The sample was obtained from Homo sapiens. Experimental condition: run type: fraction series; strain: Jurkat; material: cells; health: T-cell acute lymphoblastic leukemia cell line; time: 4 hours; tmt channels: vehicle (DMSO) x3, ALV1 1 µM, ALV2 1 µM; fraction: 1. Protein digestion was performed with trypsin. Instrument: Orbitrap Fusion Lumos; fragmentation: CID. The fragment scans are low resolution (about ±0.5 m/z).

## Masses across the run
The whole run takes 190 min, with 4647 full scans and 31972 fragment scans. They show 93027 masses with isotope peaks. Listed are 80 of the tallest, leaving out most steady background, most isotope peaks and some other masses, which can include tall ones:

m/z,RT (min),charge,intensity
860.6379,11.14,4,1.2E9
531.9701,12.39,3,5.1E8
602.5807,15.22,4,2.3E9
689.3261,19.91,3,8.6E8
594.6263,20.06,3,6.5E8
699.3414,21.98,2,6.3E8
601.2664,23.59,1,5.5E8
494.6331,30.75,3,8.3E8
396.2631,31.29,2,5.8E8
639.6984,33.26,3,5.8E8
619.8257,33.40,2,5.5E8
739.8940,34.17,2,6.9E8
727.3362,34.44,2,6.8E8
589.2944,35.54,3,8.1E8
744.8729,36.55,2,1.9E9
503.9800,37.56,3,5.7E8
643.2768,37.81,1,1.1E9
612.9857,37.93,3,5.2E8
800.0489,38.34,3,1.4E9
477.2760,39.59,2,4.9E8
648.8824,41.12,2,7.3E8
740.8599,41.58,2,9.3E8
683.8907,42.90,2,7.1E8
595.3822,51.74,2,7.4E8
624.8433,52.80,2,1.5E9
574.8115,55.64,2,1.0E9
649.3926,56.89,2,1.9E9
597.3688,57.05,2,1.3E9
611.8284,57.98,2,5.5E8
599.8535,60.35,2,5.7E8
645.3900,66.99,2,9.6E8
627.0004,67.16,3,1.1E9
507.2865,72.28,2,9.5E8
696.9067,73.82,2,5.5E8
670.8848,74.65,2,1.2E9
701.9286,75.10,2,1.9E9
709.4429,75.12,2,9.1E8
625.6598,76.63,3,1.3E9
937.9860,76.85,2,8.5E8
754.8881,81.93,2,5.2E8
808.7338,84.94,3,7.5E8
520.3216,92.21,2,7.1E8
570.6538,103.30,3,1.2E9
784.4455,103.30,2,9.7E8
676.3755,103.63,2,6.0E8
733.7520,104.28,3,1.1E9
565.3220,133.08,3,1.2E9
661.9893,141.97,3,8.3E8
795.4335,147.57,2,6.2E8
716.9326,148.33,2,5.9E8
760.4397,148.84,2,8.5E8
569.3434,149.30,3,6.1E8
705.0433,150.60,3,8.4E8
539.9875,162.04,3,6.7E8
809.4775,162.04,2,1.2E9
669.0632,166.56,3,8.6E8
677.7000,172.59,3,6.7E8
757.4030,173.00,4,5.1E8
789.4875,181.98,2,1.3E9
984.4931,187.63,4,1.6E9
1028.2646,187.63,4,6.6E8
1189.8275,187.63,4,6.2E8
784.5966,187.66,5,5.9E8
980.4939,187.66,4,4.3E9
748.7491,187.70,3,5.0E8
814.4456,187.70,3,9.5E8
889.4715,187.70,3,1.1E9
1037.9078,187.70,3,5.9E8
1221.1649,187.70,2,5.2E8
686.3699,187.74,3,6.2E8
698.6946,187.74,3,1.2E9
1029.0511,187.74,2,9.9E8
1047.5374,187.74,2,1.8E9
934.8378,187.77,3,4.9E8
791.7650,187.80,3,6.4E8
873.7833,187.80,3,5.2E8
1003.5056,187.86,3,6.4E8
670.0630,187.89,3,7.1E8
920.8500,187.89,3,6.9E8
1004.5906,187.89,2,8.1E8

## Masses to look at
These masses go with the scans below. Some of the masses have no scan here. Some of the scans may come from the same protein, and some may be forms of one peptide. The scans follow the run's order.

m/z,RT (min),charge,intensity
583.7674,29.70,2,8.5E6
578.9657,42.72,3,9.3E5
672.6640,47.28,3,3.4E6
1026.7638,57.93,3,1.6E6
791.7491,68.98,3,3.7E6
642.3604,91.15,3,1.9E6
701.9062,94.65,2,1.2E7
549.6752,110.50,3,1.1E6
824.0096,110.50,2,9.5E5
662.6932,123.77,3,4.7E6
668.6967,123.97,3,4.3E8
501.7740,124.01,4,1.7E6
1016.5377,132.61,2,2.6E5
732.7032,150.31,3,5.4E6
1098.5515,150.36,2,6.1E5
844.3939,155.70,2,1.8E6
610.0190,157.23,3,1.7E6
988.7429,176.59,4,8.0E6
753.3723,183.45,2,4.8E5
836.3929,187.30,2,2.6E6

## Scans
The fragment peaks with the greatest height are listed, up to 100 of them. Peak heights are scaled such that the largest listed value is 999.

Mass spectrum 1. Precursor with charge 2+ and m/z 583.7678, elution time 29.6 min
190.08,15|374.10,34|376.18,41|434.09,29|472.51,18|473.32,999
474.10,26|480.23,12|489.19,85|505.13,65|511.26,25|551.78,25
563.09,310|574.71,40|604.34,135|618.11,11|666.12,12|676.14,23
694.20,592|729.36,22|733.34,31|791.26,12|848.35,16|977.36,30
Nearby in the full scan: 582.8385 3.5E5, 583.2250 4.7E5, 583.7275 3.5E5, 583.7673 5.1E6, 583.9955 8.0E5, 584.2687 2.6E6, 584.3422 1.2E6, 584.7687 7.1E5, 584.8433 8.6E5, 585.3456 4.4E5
Best candidate: (+42.01)-M(+15.99)EDEMPK(+229.16)
Assignment confidence: 99%
Matched peaks: b1 190.08, y1 376.18, b3 434.09, y2 473.32, y6(2+) 489.19, b4 563.09, p-H2O(2+) 574.71, y3 604.34, b5-H2O 676.14, b5 694.20, y4 733.34, b6 791.26, y6 977.36

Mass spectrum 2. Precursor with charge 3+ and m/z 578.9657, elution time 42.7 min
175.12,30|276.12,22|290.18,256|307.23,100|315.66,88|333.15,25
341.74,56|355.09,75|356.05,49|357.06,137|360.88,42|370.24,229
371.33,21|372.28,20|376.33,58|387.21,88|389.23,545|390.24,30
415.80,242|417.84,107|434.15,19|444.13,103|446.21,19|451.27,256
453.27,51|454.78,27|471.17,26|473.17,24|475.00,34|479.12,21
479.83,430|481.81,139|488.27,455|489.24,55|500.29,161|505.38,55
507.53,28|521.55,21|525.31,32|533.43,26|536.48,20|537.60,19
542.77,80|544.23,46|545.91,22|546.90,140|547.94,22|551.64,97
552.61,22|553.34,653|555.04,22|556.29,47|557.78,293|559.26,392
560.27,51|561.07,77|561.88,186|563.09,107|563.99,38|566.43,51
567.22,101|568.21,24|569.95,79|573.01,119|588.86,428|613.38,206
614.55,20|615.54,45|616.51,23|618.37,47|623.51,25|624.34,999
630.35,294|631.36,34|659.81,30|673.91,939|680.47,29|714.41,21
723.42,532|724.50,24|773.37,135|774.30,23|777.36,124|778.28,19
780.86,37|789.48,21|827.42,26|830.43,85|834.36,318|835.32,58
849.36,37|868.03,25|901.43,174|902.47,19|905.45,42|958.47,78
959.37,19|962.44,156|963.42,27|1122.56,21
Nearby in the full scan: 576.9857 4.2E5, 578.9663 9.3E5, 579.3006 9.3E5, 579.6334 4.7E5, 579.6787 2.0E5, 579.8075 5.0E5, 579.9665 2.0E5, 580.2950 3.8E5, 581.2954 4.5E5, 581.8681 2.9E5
Best candidate: (+229.16)-AAQLC(+57.02)GAGM(+15.99)AAVVDR
Assignment confidence: 99%
Matched peaks: y1 175.12, y2 290.18, y6(2+) 315.66, b5(2+) 387.21, y3 389.23, y3 M+1 390.24, b6(2+) 415.80, y8(2+) 417.84, b7(2+) 451.27, y9(2+) 453.27, b8(2+) 479.83, y10(2+) 481.81, y4 488.27, y4 M+1 489.24, b3 500.29, b9(2+) 553.34, y5 559.26, y5 M+1 560.27, y11(2+) 561.88, p-H2O(3+) 573.01, b10(2+) 588.86, b4 613.38, b4 M+1 614.55, y12(2+) 618.37, b11(2+) 624.34, y6 630.35, y6 M+1 631.36, b12(2+) 673.91, b13(2+) 723.42, b5 773.37, b5 M+1 774.30, y7 777.36, y7 M+1 778.28, b14(2+) 780.86, b6 830.43, y8 834.36, y8 M+1 835.32, b7 901.43, b7 M+1 902.47, y9 905.45, b8 958.47, b8 M+1 959.37, y10 962.44, y10 M+1 963.42, y11 1122.56

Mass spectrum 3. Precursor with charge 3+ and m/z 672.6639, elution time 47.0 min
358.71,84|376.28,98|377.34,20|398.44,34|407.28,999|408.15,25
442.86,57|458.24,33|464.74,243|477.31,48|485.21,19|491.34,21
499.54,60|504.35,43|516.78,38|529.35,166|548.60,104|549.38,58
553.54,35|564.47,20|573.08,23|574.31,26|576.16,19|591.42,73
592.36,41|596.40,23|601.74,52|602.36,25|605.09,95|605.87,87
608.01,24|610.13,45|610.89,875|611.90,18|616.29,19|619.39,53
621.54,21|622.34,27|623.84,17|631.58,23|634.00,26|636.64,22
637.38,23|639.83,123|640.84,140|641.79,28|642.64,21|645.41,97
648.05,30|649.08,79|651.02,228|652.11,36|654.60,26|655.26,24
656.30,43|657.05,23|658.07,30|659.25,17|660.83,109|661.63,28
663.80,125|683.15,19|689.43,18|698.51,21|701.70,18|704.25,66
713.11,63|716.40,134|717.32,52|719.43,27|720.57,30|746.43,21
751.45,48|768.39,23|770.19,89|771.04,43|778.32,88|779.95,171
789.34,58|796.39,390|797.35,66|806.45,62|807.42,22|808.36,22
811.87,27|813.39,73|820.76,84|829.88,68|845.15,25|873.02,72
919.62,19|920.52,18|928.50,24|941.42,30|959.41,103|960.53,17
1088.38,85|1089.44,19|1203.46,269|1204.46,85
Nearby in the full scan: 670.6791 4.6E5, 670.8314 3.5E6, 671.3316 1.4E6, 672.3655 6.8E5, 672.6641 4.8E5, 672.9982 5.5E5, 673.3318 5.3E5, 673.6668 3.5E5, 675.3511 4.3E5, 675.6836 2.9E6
Best candidate: EAAGEGPALYEDPPDQK(+229.16)
Assignment confidence: 99%
Matched peaks: y4(2+) 358.71, y1 376.28, y1 M+1 377.34, y5(2+) 407.28, b5 458.24, y6(2+) 464.74, y2 504.35, y7(2+) 529.35, y8(2+) 610.89, y3 619.39, b13(2+) 651.02, y4 716.40, y4 M+1 717.32, y11(2+) 751.45, b9-H2O 778.32, y12(2+) 779.95, b9 796.39, b9 M+1 797.35, y5 813.39, b16(2+) 820.76, y14(2+) 873.02, y6 928.50, b10-H2O 941.42, b10 959.41, b10 M+1 960.53, b11 1088.38, b11 M+1 1089.44, b12 1203.46, b12 M+1 1204.46

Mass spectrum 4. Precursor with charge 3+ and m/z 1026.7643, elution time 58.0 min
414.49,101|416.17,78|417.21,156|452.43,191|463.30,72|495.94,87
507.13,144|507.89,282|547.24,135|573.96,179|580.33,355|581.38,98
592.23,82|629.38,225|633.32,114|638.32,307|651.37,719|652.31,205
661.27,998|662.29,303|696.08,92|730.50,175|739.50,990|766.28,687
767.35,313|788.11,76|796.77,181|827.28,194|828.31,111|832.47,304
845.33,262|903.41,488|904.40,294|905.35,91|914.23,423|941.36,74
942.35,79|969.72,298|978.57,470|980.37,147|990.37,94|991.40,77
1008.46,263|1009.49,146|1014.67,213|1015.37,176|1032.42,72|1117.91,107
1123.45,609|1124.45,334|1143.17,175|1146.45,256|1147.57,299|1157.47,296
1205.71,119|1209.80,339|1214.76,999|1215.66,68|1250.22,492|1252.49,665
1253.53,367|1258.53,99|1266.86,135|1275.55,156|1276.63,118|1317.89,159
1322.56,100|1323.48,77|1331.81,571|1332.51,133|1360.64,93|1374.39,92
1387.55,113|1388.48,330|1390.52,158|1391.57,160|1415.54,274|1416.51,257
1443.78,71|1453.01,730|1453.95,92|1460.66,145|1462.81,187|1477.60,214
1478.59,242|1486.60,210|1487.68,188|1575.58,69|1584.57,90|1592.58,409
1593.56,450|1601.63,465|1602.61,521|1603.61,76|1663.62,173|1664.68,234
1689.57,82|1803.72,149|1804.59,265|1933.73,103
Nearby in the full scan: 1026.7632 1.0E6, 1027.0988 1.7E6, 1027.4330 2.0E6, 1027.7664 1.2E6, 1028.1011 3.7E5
Best candidate: (+229.16)-EGMNPSYDEYADSDEDQHDAYLER
Assignment confidence: 99%
Matched peaks: b2 416.17, y3 417.21, y7(2+) 452.43, b3 547.24, y9(2+) 573.96, y4 580.33, y4 M+1 581.38, y5-H2O or a4 633.32, y10(2+) 638.32, y5 651.37, y5 M+1 652.31, b4 661.27, b4 M+1 662.29, y12(2+) 739.50, y6 766.28, y6 M+1 767.35, y13(2+) 796.77, b6-H2O 827.28, y14(2+) 832.47, b6 845.33, y7 903.41, y7 M+1 904.40, y15(2+) 914.23, y16(2+) 978.57, b7-H2O 990.37, b7 1008.46, b7 M+1 1009.49, b16-H2O(2+) 1015.37, y18(2+) 1117.91, b8 1123.45, b8 M+1 1124.45, y9 1146.45, y20(2+) 1209.80, b19(2+) 1214.76, b20(2+) 1250.22, b9 1252.49, b9 M+1 1253.53, y10-NH3 1258.53, y21(2+) 1266.86, y10 1275.55, y10 M+1 1276.63, b21-H2O(2+) 1322.56, y22(2+) 1332.51, y23(2+) 1360.64, a10 1387.55, b22(2+) 1388.48, y11 1390.52, y11 M+1 1391.57, b10 1415.54, b10 M+1 1416.51, b23-H2O(2+) 1443.78, b23(2+) 1453.01, y12 1477.60, y12 M+1 1478.59, b11 1486.60, b11 M+1 1487.68, y13-NH3 1575.58, b12-NH3 1584.57, y13 1592.58, y13 M+1 1593.56, b12 1601.63, b12 M+1 1602.61, y14 1663.62, b14 1803.72

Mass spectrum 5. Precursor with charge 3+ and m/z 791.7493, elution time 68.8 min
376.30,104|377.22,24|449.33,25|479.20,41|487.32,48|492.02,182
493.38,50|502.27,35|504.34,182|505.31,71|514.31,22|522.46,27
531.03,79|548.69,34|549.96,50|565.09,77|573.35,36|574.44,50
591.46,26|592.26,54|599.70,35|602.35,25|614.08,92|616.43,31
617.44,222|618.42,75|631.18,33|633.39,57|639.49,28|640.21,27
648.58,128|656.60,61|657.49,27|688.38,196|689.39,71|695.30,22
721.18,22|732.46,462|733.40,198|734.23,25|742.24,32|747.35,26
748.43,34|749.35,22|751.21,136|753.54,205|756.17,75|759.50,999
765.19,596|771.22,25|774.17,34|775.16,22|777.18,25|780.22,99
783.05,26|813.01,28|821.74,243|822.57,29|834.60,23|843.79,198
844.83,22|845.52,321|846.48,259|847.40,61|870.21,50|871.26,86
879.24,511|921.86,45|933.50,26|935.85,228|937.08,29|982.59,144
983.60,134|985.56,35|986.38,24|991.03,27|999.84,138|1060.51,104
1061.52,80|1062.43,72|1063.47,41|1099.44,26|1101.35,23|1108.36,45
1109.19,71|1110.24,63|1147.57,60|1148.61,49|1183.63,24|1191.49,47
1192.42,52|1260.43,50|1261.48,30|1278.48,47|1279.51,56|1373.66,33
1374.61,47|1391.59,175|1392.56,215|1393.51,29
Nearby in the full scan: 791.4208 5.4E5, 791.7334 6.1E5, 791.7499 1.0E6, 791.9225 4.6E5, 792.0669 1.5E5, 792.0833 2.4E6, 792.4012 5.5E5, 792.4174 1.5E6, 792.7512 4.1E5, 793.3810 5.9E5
Best candidate: (+229.16)-SGQADGTSEESLHLDIQK(+229.16)
Assignment confidence: 99%
Matched peaks: y1 376.30, y1 M+1 377.22, y2-NH3 487.32, y6(2+) 492.02, b3 502.27, y2 504.34, y2 M+1 505.31, b4 573.35, y3 617.44, y3 M+1 618.42, b5 688.38, b5 M+1 689.39, y4 732.46, y4 M+1 733.40, b13(2+) 765.19, b14(2+) 821.74, y13(2+) 843.79, y5 845.52, b15(2+) 879.24, b8 933.50, y6 982.59, b17(2+) 999.84, b10 1191.49, b12-H2O 1373.66, b12 1391.59

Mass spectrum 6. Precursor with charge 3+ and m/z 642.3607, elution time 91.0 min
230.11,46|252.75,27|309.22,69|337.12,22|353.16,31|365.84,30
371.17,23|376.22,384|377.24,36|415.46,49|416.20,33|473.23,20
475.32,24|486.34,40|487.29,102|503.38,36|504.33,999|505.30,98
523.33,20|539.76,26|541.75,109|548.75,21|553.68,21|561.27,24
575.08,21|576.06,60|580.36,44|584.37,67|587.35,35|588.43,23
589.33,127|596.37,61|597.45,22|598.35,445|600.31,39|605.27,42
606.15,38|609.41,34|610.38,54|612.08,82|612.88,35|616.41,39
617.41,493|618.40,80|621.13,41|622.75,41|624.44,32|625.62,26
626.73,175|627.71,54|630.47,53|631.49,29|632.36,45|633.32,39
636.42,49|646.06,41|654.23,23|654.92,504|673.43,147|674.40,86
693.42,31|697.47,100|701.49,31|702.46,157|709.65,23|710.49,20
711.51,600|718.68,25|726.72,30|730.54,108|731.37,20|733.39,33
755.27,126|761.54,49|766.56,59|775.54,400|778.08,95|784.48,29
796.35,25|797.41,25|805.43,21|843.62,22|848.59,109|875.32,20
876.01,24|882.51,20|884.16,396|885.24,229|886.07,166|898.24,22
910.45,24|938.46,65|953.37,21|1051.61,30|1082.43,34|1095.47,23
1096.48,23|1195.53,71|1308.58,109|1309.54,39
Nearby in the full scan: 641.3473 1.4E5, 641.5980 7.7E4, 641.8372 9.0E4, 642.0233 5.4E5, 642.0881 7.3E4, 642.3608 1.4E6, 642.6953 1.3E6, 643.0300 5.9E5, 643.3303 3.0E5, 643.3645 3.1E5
Best candidate: (+229.16)-SVSLNLLQT(+79.97)HFK(+229.16)
Assignment confidence: 65%
Matched peaks: y1 376.22, y1 M+1 377.24, b2 416.20, b3 503.38, y10(3+) 504.33, y2 523.33, y6(2+) 541.75, y7-H2O(2+) 589.33, y7(2+) 598.35, b4 616.41, y8(2+) 654.92, y9(2+) 711.51, b5 730.54, b5 M+1 731.37, y10(2+) 755.27, b11(2+) 775.54, b6 843.62, y6 1082.43, y7 1195.53

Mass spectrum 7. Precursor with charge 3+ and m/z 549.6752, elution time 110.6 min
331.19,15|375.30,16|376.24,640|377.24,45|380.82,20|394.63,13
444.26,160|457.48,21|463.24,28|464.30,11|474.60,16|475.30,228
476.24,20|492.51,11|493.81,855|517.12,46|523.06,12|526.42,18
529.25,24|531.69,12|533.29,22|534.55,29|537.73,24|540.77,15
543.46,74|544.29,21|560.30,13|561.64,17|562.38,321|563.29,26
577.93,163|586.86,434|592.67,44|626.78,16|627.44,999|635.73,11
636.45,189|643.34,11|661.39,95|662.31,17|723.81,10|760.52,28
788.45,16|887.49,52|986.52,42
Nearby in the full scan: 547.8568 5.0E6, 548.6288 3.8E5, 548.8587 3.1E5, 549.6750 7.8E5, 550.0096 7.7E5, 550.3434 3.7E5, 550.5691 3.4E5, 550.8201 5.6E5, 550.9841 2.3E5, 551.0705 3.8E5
Best candidate: (+229.16)-SSSSPLVVVSVK(+229.16)
Assignment confidence: 99%
Matched peaks: y1 376.24, y1 M+1 377.24, b7(2+) 444.26, a3 463.24, y2 475.30, y2 M+1 476.24, b8(2+) 493.81, b9(2+) 543.46, y3 562.38, y3 M+1 563.29, b10-H2O(2+) 577.93, b10(2+) 586.86, b11-H2O(2+) 627.44, b11(2+) 636.45, y4 661.39, y4 M+1 662.31, y5 760.52, b6 788.45, b7 887.49, b8 986.52

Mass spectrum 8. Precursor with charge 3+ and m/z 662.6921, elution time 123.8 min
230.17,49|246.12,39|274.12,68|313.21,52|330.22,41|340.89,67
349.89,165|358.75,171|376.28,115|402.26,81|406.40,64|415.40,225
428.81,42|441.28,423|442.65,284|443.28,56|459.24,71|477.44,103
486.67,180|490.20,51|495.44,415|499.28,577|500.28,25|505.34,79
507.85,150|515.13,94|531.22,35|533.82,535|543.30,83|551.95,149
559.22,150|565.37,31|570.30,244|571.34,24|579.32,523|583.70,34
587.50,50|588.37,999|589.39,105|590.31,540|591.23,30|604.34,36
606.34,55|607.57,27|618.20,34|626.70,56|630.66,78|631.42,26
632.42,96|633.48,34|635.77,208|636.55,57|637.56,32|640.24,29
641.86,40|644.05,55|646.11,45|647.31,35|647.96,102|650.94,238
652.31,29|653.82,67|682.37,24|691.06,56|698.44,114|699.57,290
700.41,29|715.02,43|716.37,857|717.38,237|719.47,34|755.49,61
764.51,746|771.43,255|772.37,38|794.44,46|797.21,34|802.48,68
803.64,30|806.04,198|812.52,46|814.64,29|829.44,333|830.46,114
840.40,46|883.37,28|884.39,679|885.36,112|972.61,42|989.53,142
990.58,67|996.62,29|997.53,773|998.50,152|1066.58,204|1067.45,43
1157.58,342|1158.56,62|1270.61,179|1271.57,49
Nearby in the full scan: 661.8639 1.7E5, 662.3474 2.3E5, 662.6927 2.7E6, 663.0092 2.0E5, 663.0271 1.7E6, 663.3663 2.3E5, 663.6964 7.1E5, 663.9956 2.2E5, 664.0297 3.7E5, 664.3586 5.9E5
Best candidate: unknown

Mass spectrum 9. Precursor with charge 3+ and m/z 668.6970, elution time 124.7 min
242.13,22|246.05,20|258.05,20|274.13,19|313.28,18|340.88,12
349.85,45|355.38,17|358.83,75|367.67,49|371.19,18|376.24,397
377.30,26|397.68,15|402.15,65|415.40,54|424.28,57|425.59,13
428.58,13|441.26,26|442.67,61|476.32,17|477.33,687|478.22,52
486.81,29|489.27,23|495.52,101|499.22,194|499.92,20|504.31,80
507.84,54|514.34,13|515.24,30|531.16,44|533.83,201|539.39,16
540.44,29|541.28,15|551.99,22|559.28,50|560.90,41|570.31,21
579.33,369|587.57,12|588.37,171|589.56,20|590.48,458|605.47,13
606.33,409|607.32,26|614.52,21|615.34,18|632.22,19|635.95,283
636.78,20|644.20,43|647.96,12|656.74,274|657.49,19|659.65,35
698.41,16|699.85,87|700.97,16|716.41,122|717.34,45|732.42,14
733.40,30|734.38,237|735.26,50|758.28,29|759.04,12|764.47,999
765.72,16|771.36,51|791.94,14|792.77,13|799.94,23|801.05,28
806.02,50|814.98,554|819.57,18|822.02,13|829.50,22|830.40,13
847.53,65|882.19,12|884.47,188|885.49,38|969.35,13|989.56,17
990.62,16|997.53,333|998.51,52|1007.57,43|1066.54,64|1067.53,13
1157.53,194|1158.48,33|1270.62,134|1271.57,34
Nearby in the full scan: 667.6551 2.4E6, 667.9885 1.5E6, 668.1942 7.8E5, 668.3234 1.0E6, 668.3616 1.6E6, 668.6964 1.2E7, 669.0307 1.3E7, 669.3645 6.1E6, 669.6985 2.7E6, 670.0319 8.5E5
Best candidate: (+229.16)-EEAPDILC(+57.02)LQETK(+229.16)
Assignment confidence: 99%
Matched peaks: y4(2+) 367.67, y1 376.24, y1 M+1 377.30, y5(2+) 424.28, b6(2+) 442.67, y2 477.33, y2 M+1 478.22, y6-H2O(2+) 495.52, b7(2+) 499.22, y6(2+) 504.31, b3 559.28, y7(2+) 560.90, b8-H2O(2+) 570.31, b8(2+) 579.33, y3-H2O 588.37, y3-H2O M+1 589.56, y3 606.33, y3 M+1 607.32, b9(2+) 635.95, b10(2+) 699.85, y4-H2O 716.41, y4 734.38, y4 M+1 735.26, b11(2+) 764.47, b5 771.36, b12-H2O(2+) 806.02, b12(2+) 814.98, y5-H2O 829.50, y5-H2O M+1 830.40, y5 847.53, b6 884.47, b6 M+1 885.49, b7 997.53, b7 M+1 998.51, y6 1007.57, b8 1157.53, b8 M+1 1158.48, b9 1270.62, b9 M+1 1271.57

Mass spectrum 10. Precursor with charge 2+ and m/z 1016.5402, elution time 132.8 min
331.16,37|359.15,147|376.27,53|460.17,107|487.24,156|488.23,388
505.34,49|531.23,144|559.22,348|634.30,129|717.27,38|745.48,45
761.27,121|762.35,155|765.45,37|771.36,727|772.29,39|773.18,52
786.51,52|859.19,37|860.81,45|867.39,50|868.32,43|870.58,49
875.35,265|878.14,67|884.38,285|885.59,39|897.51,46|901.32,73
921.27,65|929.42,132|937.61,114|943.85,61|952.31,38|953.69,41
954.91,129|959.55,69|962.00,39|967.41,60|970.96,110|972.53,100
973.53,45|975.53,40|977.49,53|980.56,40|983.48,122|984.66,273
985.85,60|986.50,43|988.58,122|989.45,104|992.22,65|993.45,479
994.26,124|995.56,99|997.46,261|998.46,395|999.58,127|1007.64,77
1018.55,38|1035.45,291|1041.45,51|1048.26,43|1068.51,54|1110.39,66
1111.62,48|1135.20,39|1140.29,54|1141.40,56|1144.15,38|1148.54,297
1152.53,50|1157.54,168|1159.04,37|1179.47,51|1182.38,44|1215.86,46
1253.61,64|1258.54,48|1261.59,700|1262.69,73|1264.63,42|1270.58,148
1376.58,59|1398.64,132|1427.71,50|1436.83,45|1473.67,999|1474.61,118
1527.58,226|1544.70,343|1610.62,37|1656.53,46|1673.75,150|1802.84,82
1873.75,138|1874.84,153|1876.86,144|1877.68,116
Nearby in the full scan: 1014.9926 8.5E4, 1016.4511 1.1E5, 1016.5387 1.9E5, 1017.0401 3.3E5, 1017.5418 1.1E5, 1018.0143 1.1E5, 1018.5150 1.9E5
Against scan 9, this peptide measures about 28.00 Da heavier. Shared peaks include scan 9's b3, b5, b6, b7, b8, b9 and y1. Shifted by that mass: that scan's y2 to 505.34, y3 to 634.30, y4 to 762.35, y5 to 875.35, y6 to 1035.45.
Best candidate: (+229.16)-EEAPDILC(+57.02)LQET(+27.99)K(+229.16)
Assignment confidence: 90%
Matched peaks: a1 331.16, b1 359.15, y1 376.27, a2 460.17, y2-H2O 487.24, b2 488.23, y2 505.34, a3 531.23, b3 559.22, y3 634.30, y4 762.35, b5 771.36, b5 M+1 772.29, b6-NH3 867.39, y5 875.35, b6 884.38, b7 997.46, p-H2O(2+) 1007.64, y6 1035.45, y7 1148.54, b8 1157.54, y8 1261.59, y8 M+1 1262.69, b9 1270.58, y9 1376.58, b10 1398.64, y10 1473.67, y10 M+1 1474.61, b11 1527.58, y11 1544.70, y12 1673.75

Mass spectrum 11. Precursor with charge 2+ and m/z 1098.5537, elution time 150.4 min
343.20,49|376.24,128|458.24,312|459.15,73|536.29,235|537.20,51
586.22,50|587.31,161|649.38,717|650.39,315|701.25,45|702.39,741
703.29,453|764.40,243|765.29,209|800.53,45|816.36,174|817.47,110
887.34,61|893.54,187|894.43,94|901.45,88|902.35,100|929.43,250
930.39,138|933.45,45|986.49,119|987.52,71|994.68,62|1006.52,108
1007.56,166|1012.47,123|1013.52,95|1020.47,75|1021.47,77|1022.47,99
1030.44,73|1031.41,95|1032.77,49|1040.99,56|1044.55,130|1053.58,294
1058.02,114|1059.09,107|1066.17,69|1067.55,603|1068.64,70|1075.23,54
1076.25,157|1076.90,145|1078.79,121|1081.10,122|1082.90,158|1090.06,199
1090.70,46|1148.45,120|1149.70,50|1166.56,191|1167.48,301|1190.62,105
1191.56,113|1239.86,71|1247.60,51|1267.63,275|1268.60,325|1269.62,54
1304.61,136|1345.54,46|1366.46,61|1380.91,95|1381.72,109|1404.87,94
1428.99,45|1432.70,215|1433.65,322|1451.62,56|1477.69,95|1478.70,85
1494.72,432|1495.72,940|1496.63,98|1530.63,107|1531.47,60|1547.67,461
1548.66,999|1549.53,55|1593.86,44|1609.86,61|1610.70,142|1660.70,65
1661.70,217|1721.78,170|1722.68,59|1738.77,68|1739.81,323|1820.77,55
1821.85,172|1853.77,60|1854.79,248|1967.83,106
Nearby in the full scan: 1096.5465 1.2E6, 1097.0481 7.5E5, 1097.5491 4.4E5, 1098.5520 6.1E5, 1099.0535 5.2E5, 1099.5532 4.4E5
Best candidate: (+229.16)-IDEDNLTC(+57.02)LEDLC(+57.02)K(+229.16)
Assignment confidence: 99%
Matched peaks: b1 343.20, y1 376.24, b2 458.24, b2 M+1 459.15, y2 536.29, y2 M+1 537.20, b3 587.31, y3 649.38, y3 M+1 650.39, b4 702.39, y4 764.40, b5 816.36, b5 M+1 817.47, y5 893.54, y5 M+1 894.43, a6 901.45, b6 929.43, b6 M+1 930.39, y6 1006.52, b7-H2O 1012.47, b7 1030.44, y7-H2O 1148.45, y7 1166.56, b8 1190.62, y8 1267.63, b10 1432.70, y10-NH3 1477.69, y10-NH3 M+1 1478.70, y10 1494.72, b11-NH3 1530.63, b11-NH3 M+1 1531.47, b11 1547.67, y11 1609.86, b12 1660.70, y12-NH3 1721.78, y12-NH3 M+1 1722.68, y12 1738.77, b13 1820.77, y13 1853.77

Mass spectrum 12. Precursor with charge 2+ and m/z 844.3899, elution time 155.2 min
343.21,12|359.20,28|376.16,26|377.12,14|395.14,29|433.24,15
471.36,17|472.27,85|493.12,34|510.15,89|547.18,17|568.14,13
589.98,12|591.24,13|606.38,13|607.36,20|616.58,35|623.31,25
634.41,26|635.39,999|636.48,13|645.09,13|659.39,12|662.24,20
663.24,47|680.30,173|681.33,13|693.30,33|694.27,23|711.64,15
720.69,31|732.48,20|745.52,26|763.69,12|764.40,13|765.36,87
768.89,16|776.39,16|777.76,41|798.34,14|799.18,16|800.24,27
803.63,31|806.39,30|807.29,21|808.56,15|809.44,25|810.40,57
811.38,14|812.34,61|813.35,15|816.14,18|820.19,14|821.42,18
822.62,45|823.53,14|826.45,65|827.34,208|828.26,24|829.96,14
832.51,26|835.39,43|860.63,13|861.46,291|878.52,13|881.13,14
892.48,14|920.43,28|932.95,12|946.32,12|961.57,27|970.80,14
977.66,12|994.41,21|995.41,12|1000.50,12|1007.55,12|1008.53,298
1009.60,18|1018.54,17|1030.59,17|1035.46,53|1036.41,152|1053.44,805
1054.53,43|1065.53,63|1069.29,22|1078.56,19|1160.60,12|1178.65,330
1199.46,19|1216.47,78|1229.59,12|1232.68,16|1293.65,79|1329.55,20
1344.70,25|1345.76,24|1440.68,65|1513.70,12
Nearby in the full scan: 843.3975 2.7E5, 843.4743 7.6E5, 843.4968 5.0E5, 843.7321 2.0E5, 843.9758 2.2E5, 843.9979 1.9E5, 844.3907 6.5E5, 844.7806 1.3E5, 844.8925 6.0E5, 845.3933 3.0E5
Best candidate: (+229.16)-ELYPEFGLDM(+15.99)ND
Assignment confidence: 99%
Matched peaks: b1 359.20, y3 395.14, b2 472.27, y4-NH3 493.12, y4 510.15, a3 607.36, y5 623.31, b3 635.39, b3 M+1 636.48, y6-H2O 662.24, y6-NH3 663.24, y6 680.30, y6 M+1 681.33, y7-H2O 809.44, y7 827.34, y7 M+1 828.26, p-H2O(2+) 835.39, b5 861.46, b6 1008.53, b6 M+1 1009.60, y9-H2O 1035.46, y9-NH3 1036.41, y9 1053.44, y9 M+1 1054.53, b7 1065.53, b8 1178.65, y10 1216.47, b9 1293.65, y11 1329.55, b10 1440.68

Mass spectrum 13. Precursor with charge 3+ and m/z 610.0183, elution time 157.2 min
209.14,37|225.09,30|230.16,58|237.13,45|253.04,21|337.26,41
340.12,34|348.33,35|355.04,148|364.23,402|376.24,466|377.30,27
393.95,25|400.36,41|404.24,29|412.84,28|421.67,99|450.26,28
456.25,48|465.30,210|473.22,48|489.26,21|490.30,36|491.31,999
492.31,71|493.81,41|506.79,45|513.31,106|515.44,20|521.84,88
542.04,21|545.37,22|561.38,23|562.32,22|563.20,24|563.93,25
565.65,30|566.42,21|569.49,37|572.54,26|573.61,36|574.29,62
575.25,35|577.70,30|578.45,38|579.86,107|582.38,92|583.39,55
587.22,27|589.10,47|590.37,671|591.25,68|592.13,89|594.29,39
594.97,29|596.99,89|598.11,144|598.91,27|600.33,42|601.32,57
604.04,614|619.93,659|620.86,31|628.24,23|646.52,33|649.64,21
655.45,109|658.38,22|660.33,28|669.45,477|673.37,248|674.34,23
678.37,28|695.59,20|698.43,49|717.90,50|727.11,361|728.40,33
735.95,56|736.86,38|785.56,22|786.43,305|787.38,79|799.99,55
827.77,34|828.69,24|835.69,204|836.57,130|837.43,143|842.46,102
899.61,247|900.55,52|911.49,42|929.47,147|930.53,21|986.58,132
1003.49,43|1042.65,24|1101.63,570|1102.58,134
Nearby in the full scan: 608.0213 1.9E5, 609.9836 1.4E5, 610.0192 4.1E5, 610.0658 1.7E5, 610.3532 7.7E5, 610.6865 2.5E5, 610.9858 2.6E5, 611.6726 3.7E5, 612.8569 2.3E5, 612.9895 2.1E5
Best candidate: (+229.16)-GLLC(+57.02)LLSDHVDK(+229.16)
Assignment confidence: 99%
Matched peaks: y4(2+) 364.23, y1 376.24, y1 M+1 377.30, b2 400.36, y5(2+) 421.67, y6(2+) 465.30, y2 491.31, y2 M+1 492.31, b3 513.31, y7(2+) 521.84, y3 590.37, y3 M+1 591.25, p-H2O(3+) 604.04, b9(2+) 619.93, b4-H2O 655.45, y9(2+) 658.38, b10(2+) 669.45, b4 673.37, b4 M+1 674.34, b11(2+) 727.11, b5 786.43, b5 M+1 787.38, y5 842.46, b6 899.61, b6 M+1 900.55, y6 929.47, y6 M+1 930.53, b7 986.58, y7 1042.65, b8 1101.63, b8 M+1 1102.58

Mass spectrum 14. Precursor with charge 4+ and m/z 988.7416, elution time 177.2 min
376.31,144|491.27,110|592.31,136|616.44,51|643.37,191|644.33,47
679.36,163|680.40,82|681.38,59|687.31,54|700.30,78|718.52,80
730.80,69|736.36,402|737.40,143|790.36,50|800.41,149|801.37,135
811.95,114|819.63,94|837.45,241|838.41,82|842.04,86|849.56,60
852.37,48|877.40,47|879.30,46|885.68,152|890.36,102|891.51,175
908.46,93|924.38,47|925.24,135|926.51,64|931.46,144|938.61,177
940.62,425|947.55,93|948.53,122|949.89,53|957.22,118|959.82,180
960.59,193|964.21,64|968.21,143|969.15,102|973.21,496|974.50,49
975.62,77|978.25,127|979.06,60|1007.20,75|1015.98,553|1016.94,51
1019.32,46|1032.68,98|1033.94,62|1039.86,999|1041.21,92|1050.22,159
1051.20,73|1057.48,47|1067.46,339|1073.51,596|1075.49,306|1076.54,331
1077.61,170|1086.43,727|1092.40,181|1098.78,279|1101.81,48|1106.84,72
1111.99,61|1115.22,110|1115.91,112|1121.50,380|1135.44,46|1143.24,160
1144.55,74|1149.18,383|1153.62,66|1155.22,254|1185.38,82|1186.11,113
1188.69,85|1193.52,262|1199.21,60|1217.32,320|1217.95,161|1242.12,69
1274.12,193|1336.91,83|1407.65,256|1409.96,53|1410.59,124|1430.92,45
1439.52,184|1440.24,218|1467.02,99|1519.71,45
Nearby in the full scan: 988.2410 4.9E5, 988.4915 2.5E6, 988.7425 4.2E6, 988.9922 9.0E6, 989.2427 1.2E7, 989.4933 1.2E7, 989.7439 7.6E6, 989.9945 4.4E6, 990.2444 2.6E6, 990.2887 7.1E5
Best candidate: no peptide assigned

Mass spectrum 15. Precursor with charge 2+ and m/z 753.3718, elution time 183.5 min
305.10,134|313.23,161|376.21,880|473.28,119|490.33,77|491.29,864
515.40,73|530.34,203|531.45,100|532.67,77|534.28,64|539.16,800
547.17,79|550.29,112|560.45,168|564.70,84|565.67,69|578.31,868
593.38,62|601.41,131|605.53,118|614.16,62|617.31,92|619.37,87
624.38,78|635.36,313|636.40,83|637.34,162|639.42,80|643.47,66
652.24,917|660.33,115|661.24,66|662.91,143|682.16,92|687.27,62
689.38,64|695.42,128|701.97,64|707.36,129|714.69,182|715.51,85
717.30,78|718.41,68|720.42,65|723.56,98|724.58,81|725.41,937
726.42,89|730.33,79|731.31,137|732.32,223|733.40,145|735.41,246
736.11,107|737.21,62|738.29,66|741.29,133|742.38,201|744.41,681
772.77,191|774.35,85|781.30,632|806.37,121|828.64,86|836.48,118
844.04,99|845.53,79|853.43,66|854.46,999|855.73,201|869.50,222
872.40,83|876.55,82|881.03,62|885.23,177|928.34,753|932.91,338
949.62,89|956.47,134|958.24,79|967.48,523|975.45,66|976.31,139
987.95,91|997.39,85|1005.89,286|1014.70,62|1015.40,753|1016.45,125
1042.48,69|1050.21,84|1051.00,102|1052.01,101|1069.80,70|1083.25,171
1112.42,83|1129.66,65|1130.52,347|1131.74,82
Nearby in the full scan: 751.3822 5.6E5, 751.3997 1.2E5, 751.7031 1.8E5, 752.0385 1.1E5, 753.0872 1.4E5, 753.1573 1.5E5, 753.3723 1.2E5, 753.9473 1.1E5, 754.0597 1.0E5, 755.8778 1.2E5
Best candidate: no peptide assigned

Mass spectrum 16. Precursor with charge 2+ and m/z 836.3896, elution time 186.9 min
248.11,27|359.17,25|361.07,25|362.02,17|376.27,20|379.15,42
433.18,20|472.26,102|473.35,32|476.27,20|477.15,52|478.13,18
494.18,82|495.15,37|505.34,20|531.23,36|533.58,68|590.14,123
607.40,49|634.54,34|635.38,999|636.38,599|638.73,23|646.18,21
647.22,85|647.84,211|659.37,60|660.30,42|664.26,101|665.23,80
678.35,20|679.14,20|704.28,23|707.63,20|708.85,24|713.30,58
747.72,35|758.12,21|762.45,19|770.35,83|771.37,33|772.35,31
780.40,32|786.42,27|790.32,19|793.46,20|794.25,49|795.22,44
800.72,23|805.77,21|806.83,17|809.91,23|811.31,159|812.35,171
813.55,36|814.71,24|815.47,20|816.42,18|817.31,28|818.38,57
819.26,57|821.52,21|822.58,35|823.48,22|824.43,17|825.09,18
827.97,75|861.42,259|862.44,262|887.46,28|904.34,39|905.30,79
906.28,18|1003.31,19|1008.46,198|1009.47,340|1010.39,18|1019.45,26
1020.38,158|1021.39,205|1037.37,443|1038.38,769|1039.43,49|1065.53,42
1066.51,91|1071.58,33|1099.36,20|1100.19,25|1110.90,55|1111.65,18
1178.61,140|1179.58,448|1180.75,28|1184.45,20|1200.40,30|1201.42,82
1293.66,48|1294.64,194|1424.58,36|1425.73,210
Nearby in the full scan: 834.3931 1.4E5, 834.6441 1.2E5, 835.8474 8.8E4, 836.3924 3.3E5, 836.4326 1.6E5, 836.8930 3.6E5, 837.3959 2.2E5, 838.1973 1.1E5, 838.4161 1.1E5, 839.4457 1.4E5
Relative to scan 12, the neutral mass is about 16.00 Da lighter. Shared peaks include that scan's b1, b2, b3, b5, b6, b7, b8 and b9. Shifted by that mass: scan 12's b10 to 1424.58, y3 to 379.15, y4 to 494.18, y6 to 664.26, y7 to 811.31.
Best candidate: (+229.16)-ELYPEFGLDMND
Assignment confidence: 99%
Matched peaks: y2 248.11, b1 359.17, y3-H2O 361.07, y3 379.15, b2 472.26, b2 M+1 473.35, y4-NH3 477.15, y4-NH3 M+1 478.13, y4 494.18, y5-NH3 590.14, b3 635.38, y6-H2O 646.18, y6-NH3 647.22, y6 664.26, y7-NH3 794.25, y7 811.31, b5 861.42, b6 1008.46, y9-H2O 1019.45, y9-NH3 1020.38, y9 1037.37, b7 1065.53, b8 1178.61, y10 1200.40, b9 1293.66, b10 1424.58

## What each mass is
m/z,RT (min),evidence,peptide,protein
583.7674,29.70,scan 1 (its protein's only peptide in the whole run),(+42.01)-M(+15.99)EDEMPK(+229.16),TIA1 (rests on one peptide)
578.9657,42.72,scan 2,(+229.16)-AAQLC(+57.02)GAGM(+15.99)AAVVDR,HK2
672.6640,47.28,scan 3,EAAGEGPALYEDPPDQK(+229.16),APEX1
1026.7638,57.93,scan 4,(+229.16)-EGMNPSYDEYADSDEDQHDAYLER,SSRP1
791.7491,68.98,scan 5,(+229.16)-SGQADGTSEESLHLDIQK(+229.16),SWI5
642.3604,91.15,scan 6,(+229.16)-SVSLNLLQT(+79.97)HFK(+229.16) (uncertain),"DDHD2, if the peptide is right"
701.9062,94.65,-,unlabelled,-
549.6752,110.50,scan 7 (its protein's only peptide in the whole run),(+229.16)-SSSSPLVVVSVK(+229.16),RAD51AP1 (rests on one peptide)
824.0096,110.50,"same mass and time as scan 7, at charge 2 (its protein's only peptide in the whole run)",(+229.16)-SSSSPLVVVSVK(+229.16),RAD51AP1 (rests on one peptide)
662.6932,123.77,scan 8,unlabelled,-
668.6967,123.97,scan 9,(+229.16)-EEAPDILC(+57.02)LQETK(+229.16),APEX1
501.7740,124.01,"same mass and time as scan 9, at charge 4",(+229.16)-EEAPDILC(+57.02)LQETK(+229.16),APEX1
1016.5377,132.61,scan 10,(+229.16)-EEAPDILC(+57.02)LQET(+27.99)K(+229.16),APEX1
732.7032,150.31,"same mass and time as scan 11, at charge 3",(+229.16)-IDEDNLTC(+57.02)LEDLC(+57.02)K(+229.16),CASP10 (or a close relative)
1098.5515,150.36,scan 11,(+229.16)-IDEDNLTC(+57.02)LEDLC(+57.02)K(+229.16),CASP10 (or a close relative)
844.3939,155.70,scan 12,(+229.16)-ELYPEFGLDM(+15.99)ND,SWI5
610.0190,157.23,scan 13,(+229.16)-GLLC(+57.02)LLSDHVDK(+229.16),GRHPR
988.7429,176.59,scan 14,unlabelled,-
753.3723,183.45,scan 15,unlabelled,-
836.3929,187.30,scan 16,(+229.16)-ELYPEFGLDMND,SWI5

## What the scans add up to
- Scans 3, 9 and 10: 2 peptides of DNA repair nuclease/redox regulator APEX1 (APEX1, P27695). These scans cover residues 36-52 and 86-98 of its 318 residues.
- Scans 5, 12 and 16: 2 peptides of DNA repair protein SWI5 homolog (SWI5, Q1ZZU3). These scans cover residues 148-165 and 224-235 of its 235 residues.